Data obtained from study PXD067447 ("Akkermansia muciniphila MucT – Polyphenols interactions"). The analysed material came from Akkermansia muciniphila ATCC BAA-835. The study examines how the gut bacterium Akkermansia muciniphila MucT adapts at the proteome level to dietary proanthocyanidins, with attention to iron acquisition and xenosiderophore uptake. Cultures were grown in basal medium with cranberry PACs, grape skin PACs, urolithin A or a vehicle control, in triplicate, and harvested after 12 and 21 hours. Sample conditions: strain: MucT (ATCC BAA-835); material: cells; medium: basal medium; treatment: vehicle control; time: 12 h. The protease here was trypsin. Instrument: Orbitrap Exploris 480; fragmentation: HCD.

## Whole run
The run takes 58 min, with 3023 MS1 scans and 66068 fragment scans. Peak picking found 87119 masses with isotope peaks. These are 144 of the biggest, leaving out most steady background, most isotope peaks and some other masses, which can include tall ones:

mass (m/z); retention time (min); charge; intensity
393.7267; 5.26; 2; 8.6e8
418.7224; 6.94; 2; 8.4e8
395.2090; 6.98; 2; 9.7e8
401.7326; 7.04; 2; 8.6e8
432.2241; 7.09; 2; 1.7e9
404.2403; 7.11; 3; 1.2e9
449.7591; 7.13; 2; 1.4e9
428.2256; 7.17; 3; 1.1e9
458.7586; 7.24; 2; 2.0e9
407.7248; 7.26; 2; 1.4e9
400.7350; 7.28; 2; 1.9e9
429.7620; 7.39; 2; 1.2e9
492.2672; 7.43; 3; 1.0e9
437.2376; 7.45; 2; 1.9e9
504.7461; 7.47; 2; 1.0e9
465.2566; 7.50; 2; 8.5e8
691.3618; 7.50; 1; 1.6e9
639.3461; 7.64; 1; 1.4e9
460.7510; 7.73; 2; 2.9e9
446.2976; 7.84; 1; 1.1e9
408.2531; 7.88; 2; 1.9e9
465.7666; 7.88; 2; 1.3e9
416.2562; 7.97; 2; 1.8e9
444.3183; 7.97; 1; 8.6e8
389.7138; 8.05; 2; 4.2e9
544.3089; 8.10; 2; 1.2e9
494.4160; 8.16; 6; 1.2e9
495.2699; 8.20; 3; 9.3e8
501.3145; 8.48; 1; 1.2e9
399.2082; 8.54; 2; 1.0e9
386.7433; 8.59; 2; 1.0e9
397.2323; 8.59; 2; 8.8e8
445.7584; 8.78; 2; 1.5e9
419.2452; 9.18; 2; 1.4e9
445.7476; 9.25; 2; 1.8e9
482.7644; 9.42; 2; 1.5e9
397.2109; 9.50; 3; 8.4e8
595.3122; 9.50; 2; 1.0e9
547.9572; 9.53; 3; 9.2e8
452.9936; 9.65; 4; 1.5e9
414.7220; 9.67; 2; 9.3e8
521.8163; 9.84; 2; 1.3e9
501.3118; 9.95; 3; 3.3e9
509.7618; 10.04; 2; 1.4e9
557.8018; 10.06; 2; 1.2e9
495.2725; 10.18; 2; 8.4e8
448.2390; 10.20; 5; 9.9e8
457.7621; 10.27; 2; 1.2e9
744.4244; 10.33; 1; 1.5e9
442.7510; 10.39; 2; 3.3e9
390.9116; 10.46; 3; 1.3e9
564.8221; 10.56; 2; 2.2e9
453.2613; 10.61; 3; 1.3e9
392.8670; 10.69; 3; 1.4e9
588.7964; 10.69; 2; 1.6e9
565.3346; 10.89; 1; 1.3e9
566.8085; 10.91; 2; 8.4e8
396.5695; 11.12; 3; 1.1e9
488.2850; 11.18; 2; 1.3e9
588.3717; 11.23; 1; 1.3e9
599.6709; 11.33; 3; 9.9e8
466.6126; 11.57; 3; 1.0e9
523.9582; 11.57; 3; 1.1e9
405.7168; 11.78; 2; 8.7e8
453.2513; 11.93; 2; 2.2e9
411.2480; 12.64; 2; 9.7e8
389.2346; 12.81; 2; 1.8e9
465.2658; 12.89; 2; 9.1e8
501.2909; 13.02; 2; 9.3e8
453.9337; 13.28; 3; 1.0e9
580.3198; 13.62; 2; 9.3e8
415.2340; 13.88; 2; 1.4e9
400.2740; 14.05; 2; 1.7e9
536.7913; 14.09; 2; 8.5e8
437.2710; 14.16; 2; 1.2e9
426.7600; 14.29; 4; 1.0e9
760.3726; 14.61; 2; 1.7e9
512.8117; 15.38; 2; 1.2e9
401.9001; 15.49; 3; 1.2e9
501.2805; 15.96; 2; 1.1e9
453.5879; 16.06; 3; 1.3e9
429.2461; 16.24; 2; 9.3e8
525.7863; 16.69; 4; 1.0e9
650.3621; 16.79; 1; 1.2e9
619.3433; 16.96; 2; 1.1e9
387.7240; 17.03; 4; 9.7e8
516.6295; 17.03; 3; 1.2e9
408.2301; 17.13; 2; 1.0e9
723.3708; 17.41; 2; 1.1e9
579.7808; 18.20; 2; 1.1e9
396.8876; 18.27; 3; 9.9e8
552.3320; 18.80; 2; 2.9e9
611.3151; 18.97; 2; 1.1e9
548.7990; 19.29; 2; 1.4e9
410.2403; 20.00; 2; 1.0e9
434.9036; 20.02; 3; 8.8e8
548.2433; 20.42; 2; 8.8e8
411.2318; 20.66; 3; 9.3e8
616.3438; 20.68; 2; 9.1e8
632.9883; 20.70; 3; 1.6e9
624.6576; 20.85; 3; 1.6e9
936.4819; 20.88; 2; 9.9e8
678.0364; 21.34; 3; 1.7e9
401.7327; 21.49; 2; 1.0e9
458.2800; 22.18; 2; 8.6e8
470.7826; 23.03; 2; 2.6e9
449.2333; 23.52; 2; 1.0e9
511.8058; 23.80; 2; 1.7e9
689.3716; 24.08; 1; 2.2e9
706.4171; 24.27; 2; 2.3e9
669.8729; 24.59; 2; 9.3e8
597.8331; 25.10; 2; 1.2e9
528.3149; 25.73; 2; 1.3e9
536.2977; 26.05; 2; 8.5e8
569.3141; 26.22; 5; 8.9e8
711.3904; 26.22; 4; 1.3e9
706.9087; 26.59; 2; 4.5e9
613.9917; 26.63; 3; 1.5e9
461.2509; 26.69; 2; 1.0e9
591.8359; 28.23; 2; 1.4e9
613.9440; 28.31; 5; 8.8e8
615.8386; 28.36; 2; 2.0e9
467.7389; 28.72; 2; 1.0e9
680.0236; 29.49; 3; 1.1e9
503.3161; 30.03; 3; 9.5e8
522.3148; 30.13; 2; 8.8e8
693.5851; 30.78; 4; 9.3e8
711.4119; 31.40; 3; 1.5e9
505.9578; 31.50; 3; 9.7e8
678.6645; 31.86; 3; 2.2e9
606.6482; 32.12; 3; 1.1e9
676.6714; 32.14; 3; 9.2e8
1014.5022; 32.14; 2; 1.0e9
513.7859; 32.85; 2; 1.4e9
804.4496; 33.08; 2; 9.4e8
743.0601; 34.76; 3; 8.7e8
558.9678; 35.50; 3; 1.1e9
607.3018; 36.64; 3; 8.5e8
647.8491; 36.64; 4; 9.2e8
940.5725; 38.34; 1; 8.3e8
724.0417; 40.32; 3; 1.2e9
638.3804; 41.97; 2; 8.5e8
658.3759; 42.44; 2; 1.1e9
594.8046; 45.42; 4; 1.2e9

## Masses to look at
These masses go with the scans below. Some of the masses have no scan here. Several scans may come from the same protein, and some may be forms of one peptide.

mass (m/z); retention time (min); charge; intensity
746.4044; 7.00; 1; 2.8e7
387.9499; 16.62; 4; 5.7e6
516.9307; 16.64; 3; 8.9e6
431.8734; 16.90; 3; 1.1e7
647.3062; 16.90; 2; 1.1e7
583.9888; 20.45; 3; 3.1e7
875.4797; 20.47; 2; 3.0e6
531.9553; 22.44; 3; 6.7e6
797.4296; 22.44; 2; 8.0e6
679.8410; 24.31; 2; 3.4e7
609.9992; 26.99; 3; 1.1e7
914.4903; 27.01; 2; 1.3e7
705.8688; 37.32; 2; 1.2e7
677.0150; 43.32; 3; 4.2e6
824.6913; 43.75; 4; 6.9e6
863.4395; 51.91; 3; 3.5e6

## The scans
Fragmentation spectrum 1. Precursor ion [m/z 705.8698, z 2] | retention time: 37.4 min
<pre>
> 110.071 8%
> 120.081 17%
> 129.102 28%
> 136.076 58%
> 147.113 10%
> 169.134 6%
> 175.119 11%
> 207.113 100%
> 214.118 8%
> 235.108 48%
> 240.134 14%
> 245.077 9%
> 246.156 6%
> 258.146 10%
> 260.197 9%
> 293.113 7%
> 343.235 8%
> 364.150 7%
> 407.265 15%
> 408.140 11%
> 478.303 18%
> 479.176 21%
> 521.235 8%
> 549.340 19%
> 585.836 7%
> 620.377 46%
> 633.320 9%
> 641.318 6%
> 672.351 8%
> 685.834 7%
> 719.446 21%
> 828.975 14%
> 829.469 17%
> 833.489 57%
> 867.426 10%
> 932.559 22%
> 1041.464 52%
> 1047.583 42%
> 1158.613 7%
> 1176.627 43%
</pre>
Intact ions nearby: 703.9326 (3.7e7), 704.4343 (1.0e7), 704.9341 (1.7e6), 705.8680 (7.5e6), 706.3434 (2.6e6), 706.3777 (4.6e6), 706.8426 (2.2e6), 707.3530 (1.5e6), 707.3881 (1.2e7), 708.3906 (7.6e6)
Matched peaks: 147.113 [y1 +K] | 260.197 [y2 +L] | 407.265 [y3 +F] | 478.303 [y4 +A] | 549.340 [y5 +A] | 620.377 [y6 +A] | 719.446 [y7 +V] | 833.489 [y8 +N] | 932.559 [y9 +V] | 1047.583 [y10 +D] | 1176.627 [y11 +E] | 235.108 [b2 +AY] | 364.150 [b3 +E] | 479.176 [b4 +D] | 129.102 [y1-H2O] | 1158.613 [y11-H2O] | 207.113 [a2] | 214.118 [internal VN] | 245.077 [internal ED] | 293.113 [internal YE] | 408.140 [internal YED] | 120.081 [imm F] | 136.076 [imm Y]
Peptide: AYEDVNVAAAFLK - 99%
Source protein: Uncharacterized protein (Amuc_1717, B2UMH9)

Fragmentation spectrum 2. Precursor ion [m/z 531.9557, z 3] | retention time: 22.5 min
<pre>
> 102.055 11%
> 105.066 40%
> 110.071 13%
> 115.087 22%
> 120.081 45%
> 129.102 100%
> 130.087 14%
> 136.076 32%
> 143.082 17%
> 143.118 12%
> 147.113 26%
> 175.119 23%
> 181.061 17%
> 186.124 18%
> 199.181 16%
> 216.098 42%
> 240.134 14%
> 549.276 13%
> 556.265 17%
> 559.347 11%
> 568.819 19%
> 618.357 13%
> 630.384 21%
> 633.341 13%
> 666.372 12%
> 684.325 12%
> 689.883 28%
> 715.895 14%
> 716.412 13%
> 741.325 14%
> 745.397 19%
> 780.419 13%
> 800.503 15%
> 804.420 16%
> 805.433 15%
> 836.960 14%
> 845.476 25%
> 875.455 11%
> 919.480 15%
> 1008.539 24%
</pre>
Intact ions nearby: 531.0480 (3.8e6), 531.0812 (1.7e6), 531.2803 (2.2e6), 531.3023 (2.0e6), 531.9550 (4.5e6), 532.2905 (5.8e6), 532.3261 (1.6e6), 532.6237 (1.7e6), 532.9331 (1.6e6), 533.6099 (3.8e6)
Matched peaks: 147.113 [y1 +K] | 559.347 [y5] | 630.384 [y6 +A] | 845.476 [y8 +SQ] | 1008.539 [y9 +Y] | 568.819 [y10 2+ +K] | 633.341 [y11 2+ +E] | 689.883 [y12 2+ +L] | 216.098 [b2 +SQ] | 129.102 [y1-H2O] | 130.087 [y1-NH3] | 745.397 [y13-NH3 2+] | 102.055 [imm E] | 136.076 [imm Y]
Peptide: SQLEKYSQAEALVK - 99%
Source protein: Uncharacterized protein (Amuc_1717, B2UMH9)

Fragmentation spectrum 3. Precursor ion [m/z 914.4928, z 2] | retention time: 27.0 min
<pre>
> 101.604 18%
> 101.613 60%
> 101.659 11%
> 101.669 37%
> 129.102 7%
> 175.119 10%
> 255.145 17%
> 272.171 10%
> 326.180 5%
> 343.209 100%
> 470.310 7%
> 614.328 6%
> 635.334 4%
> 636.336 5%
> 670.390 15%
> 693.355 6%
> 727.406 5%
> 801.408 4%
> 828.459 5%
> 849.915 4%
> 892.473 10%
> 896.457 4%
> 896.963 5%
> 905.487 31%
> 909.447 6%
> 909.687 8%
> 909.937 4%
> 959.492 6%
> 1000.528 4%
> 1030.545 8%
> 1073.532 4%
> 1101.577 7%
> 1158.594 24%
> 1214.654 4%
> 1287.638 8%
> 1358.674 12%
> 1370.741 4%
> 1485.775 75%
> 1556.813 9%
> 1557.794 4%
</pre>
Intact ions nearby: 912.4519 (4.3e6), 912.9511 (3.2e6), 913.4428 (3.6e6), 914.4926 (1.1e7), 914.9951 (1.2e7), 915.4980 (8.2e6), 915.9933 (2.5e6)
Matched peaks: 175.119 [y1 +R] | 272.171 [y2 +P] | 343.209 [y3 +A] | 614.328 [y6 +GVD] | 828.459 [y8 +TL] | 959.492 [y9 +M] | 1030.545 [y10 +A] | 1158.594 [y12 +GA] | 1287.638 [y13 +E] | 1358.674 [y14 +A] | 801.408 [y16 2+ +SR] | 470.310 [b4] | 670.390 [b6 +AE] | 727.406 [b7 +G] | 1000.528 [b10 +AAM] | 1101.577 [b11 +T] | 1214.654 [b12 +L] | 636.336 [b13 2+ +G] | 1370.741 [b14 +V] | 1485.775 [b15 +D] | 1556.813 [b16 +A] | 255.145 [y2-NH3] | 326.180 [y3-NH3] | 905.487 [p-H2O 2+]
Peptide: LLSRAEGAAMTLGVDAPR - 99%
Source protein: Uncharacterized protein (Amuc_1717, B2UMH9)

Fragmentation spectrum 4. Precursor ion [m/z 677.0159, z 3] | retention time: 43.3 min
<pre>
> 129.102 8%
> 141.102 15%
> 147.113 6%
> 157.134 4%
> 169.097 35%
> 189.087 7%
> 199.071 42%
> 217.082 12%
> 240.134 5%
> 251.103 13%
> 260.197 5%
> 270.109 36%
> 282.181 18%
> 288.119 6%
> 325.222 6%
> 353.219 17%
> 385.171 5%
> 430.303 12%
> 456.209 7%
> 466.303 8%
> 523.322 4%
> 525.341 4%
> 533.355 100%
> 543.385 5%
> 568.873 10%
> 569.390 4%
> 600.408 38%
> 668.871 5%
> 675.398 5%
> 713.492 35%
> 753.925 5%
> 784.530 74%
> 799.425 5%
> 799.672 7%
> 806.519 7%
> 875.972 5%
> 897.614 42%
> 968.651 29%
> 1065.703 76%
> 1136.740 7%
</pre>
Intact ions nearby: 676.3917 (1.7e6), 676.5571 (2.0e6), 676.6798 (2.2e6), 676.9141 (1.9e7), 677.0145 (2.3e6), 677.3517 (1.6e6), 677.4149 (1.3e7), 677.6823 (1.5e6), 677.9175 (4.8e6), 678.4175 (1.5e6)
Matched peaks: 675.398 [y6] | 668.871 [y11 2+] | 753.925 [y13 2+ +AV] | 251.103 [a2]
Peptide: DYDQAVKYLEQAMKVAR picked at isotope +1 - 60%
Source protein: Uncharacterized protein (Amuc_1717, B2UMH9), if the peptide is right

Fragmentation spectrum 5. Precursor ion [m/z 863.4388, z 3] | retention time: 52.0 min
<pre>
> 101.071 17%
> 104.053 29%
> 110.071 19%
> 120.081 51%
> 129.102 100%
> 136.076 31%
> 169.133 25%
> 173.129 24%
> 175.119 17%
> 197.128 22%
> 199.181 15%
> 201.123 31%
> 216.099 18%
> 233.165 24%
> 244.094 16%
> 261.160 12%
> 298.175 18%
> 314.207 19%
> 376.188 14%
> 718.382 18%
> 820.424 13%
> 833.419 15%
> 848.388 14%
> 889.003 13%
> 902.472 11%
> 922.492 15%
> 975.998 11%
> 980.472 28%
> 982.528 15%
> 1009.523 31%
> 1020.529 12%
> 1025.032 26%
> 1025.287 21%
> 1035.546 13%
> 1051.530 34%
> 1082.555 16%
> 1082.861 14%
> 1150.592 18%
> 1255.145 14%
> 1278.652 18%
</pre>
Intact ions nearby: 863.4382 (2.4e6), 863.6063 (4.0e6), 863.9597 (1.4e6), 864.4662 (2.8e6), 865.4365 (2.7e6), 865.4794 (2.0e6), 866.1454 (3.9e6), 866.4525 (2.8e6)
Matched peaks: 175.119 [y1 +R] | 922.492 [y8] | 1035.546 [y9 +L] | 1278.652 [y11 +DQ] | 833.419 [b14 2+] | 101.071 [imm Q] | 104.053 [imm M] | 120.081 [imm F] | 136.076 [imm Y]
Peptide: KYSQEELKTMADQLEAALICFR picked at isotope +1 - 60%
Source protein: Uncharacterized protein (Amuc_1717, B2UMH9), if the peptide is right

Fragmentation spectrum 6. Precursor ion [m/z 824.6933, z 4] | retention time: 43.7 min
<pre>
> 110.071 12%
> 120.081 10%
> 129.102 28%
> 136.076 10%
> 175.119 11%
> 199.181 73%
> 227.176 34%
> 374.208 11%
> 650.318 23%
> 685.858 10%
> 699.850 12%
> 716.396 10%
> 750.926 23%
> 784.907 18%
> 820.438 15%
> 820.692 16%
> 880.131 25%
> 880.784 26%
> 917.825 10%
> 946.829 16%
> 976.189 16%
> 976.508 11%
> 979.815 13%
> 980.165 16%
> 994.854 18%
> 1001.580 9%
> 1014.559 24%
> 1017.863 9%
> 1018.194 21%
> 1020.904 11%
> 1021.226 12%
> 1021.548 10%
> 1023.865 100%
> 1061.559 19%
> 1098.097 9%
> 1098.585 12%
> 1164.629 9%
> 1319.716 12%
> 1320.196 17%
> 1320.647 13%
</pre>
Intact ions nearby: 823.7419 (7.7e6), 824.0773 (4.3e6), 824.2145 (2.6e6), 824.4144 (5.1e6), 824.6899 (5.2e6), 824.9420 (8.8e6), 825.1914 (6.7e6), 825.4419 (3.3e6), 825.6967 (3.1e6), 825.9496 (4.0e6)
Matched peaks: 175.119 [y1 +R] | 1001.580 [y9] | 1098.097 [y19 2+] | 880.131 [y23 3+] | 917.825 [y24 3+ +L] | 946.829 [y25 3+ +S] | 994.854 [y27 3+ +GS] | 1023.865 [y28 3+ +S] | 1061.559 [y29 3+ +L] | 227.176 [b2 +IL] | 199.181 [a2] | 820.438 [p-NH3 4+] | 136.076 [imm Y] | 820.692 [p-NH3 4+ M+1]
Peptide: ILSGSSLSQDIASMRSQLEKYSQAEALVKR - 90%
Source protein: Uncharacterized protein (Amuc_1717, B2UMH9)

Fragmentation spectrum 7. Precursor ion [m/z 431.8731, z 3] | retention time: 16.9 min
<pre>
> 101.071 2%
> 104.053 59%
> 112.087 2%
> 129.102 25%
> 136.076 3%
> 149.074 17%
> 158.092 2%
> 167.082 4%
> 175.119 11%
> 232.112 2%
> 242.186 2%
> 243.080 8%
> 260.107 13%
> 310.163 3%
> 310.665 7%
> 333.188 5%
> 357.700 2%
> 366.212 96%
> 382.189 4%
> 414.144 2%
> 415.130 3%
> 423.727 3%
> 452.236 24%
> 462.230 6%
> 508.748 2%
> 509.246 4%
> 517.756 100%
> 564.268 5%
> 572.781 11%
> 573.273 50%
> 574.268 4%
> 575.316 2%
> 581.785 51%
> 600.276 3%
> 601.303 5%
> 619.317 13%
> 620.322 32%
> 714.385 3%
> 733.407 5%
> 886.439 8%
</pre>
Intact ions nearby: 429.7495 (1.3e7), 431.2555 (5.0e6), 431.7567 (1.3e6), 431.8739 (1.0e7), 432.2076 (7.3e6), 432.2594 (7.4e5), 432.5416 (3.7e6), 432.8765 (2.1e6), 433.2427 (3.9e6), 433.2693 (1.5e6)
Matched peaks: 175.119 [y1 +R] | 333.188 [y3 +AS] | 462.230 [y4 +E] | 366.212 [y6 2+ +LR] | 423.727 [y7 2+ +D] | 452.236 [y8 2+ +G] | 517.756 [y9 2+ +M] | 581.785 [y10 2+ +Q] | 260.107 [b2 +MQ] | 158.092 [y1-NH3] | 601.303 [y5-NH3] | 714.385 [y6-NH3] | 357.700 [y6-NH3 2+] | 886.439 [y8-NH3] | 508.748 [y9-H2O 2+] | 509.246 [y9-NH3 2+] | 572.781 [y10-H2O 2+] | 573.273 [y10-NH3 2+] | 243.080 [b2-NH3] | 232.112 [a2] | 101.071 [imm Q] | 104.053 [imm M] | 112.087 [imm R-NH3]
Peptide: MQMGDLREASR - 99%
Source protein: Uncharacterized protein (Amuc_1717, B2UMH9)

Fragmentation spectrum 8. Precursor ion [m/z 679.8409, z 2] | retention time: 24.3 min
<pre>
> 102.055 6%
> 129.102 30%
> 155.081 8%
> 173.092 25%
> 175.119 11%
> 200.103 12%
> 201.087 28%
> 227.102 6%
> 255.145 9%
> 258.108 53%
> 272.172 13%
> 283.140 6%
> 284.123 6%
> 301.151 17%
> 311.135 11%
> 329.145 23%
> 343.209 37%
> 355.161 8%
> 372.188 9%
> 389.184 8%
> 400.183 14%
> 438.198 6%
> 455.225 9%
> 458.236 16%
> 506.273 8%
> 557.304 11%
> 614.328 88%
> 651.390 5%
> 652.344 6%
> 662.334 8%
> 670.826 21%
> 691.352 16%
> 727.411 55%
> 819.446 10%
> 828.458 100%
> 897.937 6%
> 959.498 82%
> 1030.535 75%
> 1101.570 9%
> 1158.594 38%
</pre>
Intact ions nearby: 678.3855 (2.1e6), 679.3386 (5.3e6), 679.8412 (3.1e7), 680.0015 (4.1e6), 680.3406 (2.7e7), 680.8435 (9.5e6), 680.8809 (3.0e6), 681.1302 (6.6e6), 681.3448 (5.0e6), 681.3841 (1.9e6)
Relative to scan 3, this peptide measures about 469.30 Da lighter. The peaks in common include scan 3's y1, y2, y3, y6, y8, y9, y10 and y12. Shifted by that mass: that scan's b6 to 201.087 (b2 here), b7 to 258.108 (b3 here).
Matched peaks: 175.119 [y1 +R] | 272.172 [y2 +P] | 343.209 [y3 +A] | 458.236 [y4 +D] | 557.304 [y5 +V] | 614.328 [y6 +G] | 727.411 [y7 +L] | 828.458 [y8 +T] | 959.498 [y9 +M] | 1030.535 [y10 +A] | 1101.570 [y11 +A] | 1158.594 [y12 +G] | 201.087 [b2 +AE] | 258.108 [b3 +G] | 329.145 [b4 +A] | 400.183 [b5 +A] | 255.145 [y2-NH3] | 311.135 [b4-H2O] | 173.092 [a2] | 301.151 [a4] | 372.188 [a5] | 200.103 [internal GAA] | 284.123 [internal DAP] | 102.055 [imm E]
Peptide: AEGAAMTLGVDAPR - 99%
Source protein: Uncharacterized protein (Amuc_1717, B2UMH9)

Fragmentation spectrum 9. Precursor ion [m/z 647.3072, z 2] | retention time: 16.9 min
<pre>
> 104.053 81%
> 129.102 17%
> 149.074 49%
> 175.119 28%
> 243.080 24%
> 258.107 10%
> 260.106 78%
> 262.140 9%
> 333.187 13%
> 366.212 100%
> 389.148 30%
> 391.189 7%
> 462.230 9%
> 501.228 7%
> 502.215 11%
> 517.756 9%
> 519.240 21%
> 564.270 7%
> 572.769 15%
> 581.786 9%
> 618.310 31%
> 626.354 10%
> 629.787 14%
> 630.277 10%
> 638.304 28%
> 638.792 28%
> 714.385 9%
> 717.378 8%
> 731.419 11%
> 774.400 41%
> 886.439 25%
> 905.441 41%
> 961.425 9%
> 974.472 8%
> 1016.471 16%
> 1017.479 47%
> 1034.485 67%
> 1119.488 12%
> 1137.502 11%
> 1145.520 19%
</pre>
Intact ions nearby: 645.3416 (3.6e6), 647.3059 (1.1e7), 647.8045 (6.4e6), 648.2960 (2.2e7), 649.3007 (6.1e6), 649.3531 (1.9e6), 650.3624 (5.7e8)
The same neutral mass as scan 7, in a different charge state and at about the same time. Shared peaks include scan 7's b2, y1, y3, y4, y6 2+, y9 2+ and y10 2+.
Matched peaks: 175.119 [y1 +R] | 333.187 [y3 +AS] | 462.230 [y4 +E] | 731.419 [y6 +LR] | 366.212 [y6 2+] | 517.756 [y9 2+ +MGD] | 581.786 [y10 2+ +Q] | 260.106 [b2 +MQ] | 961.425 [b8] | 1119.488 [b10 +AS] | 714.385 [y6-NH3] | 886.439 [y8-NH3] | 1017.479 [y9-NH3] | 243.080 [b2-NH3] | 638.304 [p-H2O 2+] | 638.792 [p-NH3 2+] | 104.053 [imm M]
Peptide: MQMGDLREASR - 99%
Source protein: Uncharacterized protein (Amuc_1717, B2UMH9)
Probably mixed in: MQEMGVVQEDK (2+, m/z 647.30): 262.140 [y2] | 389.148 [b3] | 519.240 [y4] | 618.310 [y5] | 717.378 [y6] | 774.400 [y7] | 905.441 [y8] | 1034.485 [y9]

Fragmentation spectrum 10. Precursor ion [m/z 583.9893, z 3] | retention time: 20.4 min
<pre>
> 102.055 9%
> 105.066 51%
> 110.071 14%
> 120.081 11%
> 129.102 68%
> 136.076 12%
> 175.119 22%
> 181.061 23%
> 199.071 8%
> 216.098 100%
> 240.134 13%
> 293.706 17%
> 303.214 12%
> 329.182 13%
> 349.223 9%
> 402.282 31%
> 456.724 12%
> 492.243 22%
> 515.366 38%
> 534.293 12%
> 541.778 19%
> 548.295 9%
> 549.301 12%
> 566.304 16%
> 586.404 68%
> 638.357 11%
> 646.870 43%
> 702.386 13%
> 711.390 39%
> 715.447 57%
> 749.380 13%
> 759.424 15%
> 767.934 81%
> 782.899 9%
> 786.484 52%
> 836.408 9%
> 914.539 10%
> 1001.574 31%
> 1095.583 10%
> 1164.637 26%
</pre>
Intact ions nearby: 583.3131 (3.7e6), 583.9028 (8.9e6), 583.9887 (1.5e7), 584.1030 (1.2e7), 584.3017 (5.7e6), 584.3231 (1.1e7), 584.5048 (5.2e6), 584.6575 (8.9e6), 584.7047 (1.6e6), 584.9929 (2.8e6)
Relative to scan 2, this peptide measures about 156.10 Da heavier. Shared peaks include scan 2's b2. Shifted by that mass: that scan's y1 to 303.214 (y2 here), y5 to 715.447 (y6 here), y6 to 786.484 (y7 here), y8 to 1001.574 (y9 here), y9 to 1164.637 (y10 here).
Matched peaks: 175.119 [y1 +R] | 303.214 [y2 +K] | 402.282 [y3 +V] | 515.366 [y4 +L] | 586.404 [y5 +A] | 293.706 [y5 2+] | 715.447 [y6 +E] | 786.484 [y7 +A] | 914.539 [y8 +Q] | 1001.574 [y9 +S] | 1164.637 [y10 +Y] | 646.870 [y11 2+ +K] | 711.390 [y12 2+ +E] | 767.934 [y13 2+ +L] | 216.098 [b2 +SQ] | 329.182 [b3 +L] | 749.380 [b6 +EKY] | 836.408 [b7 +S] | 349.223 [y6-H2O 2+] | 638.357 [y11-NH3 2+] | 702.386 [y12-H2O 2+] | 759.424 [y13-NH3 2+] | 199.071 [b2-NH3] | 534.293 [internal LEKY] | 102.055 [imm E] | 136.076 [imm Y]
Peptide: SQLEKYSQAEALVKR - 99%
Source protein: Uncharacterized protein (Amuc_1717, B2UMH9)

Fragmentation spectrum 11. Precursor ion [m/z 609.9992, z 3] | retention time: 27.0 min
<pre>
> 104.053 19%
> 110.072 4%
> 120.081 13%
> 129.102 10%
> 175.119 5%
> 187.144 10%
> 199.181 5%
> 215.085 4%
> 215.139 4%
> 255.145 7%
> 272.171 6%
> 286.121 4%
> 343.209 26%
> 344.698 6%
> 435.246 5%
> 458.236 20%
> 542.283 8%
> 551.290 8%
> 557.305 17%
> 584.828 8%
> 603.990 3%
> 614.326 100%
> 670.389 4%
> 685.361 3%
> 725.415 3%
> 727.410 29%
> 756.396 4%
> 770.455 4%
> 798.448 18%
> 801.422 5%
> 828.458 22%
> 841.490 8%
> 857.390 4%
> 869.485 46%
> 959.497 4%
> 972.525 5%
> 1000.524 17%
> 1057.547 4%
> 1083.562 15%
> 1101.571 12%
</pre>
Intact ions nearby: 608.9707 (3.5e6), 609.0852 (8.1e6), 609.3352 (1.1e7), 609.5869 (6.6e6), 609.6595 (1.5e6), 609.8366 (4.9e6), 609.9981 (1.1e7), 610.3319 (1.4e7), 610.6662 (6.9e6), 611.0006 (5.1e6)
Same neutral mass as scan 3, at another charge and at about the same time. Recurring here: scan 3's b10, b11, y1, y2, y3, y6, y8 and y9.
Matched peaks: 175.119 [y1 +R] | 272.171 [y2 +P] | 343.209 [y3 +A] | 458.236 [y4 +D] | 557.305 [y5 +V] | 614.326 [y6 +G] | 828.458 [y8 +TL] | 959.497 [y9 +M] | 670.389 [b6] | 727.410 [b7 +G] | 798.448 [b8 +A] | 869.485 [b9 +A] | 435.246 [b9 2+] | 1000.524 [b10 +M] | 1101.571 [b11 +T] | 551.290 [b11 2+] | 255.145 [y2-NH3] | 1083.562 [b11-H2O] | 542.283 [b11-H2O 2+] | 199.181 [a2] | 770.455 [a8] | 841.490 [a9] | 972.525 [a10] | 603.990 [p-H2O 3+] | 187.144 [internal TL-CO] | 215.139 [internal TL] | 104.053 [imm M]
Peptide: LLSRAEGAAMTLGVDAPR - 99%
Source protein: Uncharacterized protein (Amuc_1717, B2UMH9)

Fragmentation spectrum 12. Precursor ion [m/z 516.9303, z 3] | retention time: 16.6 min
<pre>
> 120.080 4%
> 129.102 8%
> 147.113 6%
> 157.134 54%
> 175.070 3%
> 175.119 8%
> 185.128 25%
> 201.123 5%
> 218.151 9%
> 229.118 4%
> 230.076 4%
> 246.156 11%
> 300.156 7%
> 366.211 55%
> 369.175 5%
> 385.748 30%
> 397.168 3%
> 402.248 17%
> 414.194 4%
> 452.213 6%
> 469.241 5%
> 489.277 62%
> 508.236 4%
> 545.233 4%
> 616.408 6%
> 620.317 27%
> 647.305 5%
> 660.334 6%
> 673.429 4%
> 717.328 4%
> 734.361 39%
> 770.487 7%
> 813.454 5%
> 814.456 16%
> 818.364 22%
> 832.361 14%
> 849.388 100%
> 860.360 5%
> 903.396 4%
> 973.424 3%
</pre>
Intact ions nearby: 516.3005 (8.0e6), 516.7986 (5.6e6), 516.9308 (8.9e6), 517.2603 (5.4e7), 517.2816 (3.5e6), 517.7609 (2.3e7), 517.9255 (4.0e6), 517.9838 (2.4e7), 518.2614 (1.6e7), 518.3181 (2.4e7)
Matched peaks: 175.119 [y1 +R] | 366.211 [y6 2+] | 647.305 [y11 2+] | 818.364 [b7] | 120.080 [b2-NH3 2+]
Peptide: VRMQMGDLREASR - 90%
Source protein: Uncharacterized protein (Amuc_1717, B2UMH9)
Probably mixed in: ALDNMSGVAR (2+, m/z 517.26): 185.128 [b2] | 246.156 [y2] | 300.156 [b3] | 402.248 [y4] | 489.277 [y5] | 620.317 [y6] | 734.361 [y7] | 849.388 [y8]

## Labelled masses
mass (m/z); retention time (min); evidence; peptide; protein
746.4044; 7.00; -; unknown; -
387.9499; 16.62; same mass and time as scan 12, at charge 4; VRMQMGDLREASR; Uncharacterized protein (B2UMH9)
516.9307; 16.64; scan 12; VRMQMGDLREASR; Uncharacterized protein (B2UMH9)
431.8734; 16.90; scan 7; MQMGDLREASR; Uncharacterized protein (B2UMH9)
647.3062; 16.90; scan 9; MQMGDLREASR; Uncharacterized protein (B2UMH9)
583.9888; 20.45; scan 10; SQLEKYSQAEALVKR; Uncharacterized protein (B2UMH9)
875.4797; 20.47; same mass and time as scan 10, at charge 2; SQLEKYSQAEALVKR; Uncharacterized protein (B2UMH9)
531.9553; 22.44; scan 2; SQLEKYSQAEALVK; Uncharacterized protein (B2UMH9)
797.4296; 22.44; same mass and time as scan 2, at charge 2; SQLEKYSQAEALVK; Uncharacterized protein (B2UMH9)
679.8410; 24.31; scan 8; AEGAAMTLGVDAPR; Uncharacterized protein (B2UMH9)
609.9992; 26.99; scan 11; LLSRAEGAAMTLGVDAPR; Uncharacterized protein (B2UMH9)
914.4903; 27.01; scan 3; LLSRAEGAAMTLGVDAPR; Uncharacterized protein (B2UMH9)
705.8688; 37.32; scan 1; AYEDVNVAAAFLK; Uncharacterized protein (B2UMH9)
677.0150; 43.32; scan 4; DYDQAVKYLEQAMKVAR picked at isotope +1 (uncertain); Uncharacterized protein (B2UMH9), if the peptide is right
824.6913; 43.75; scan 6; ILSGSSLSQDIASMRSQLEKYSQAEALVKR; Uncharacterized protein (B2UMH9)
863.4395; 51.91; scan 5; KYSQEELKTMADQLEAALICFR picked at isotope +1 (uncertain); Uncharacterized protein (B2UMH9), if the peptide is right

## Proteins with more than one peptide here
- Scans 1, 2, 3, 6, 7, 8, 9, 10, 11 and 12: 8 peptides of Uncharacterized protein (Amuc_1717, B2UMH9). These scans cover residues 328-401 of its 530 residues. Scans 4 and 5 may belong here too.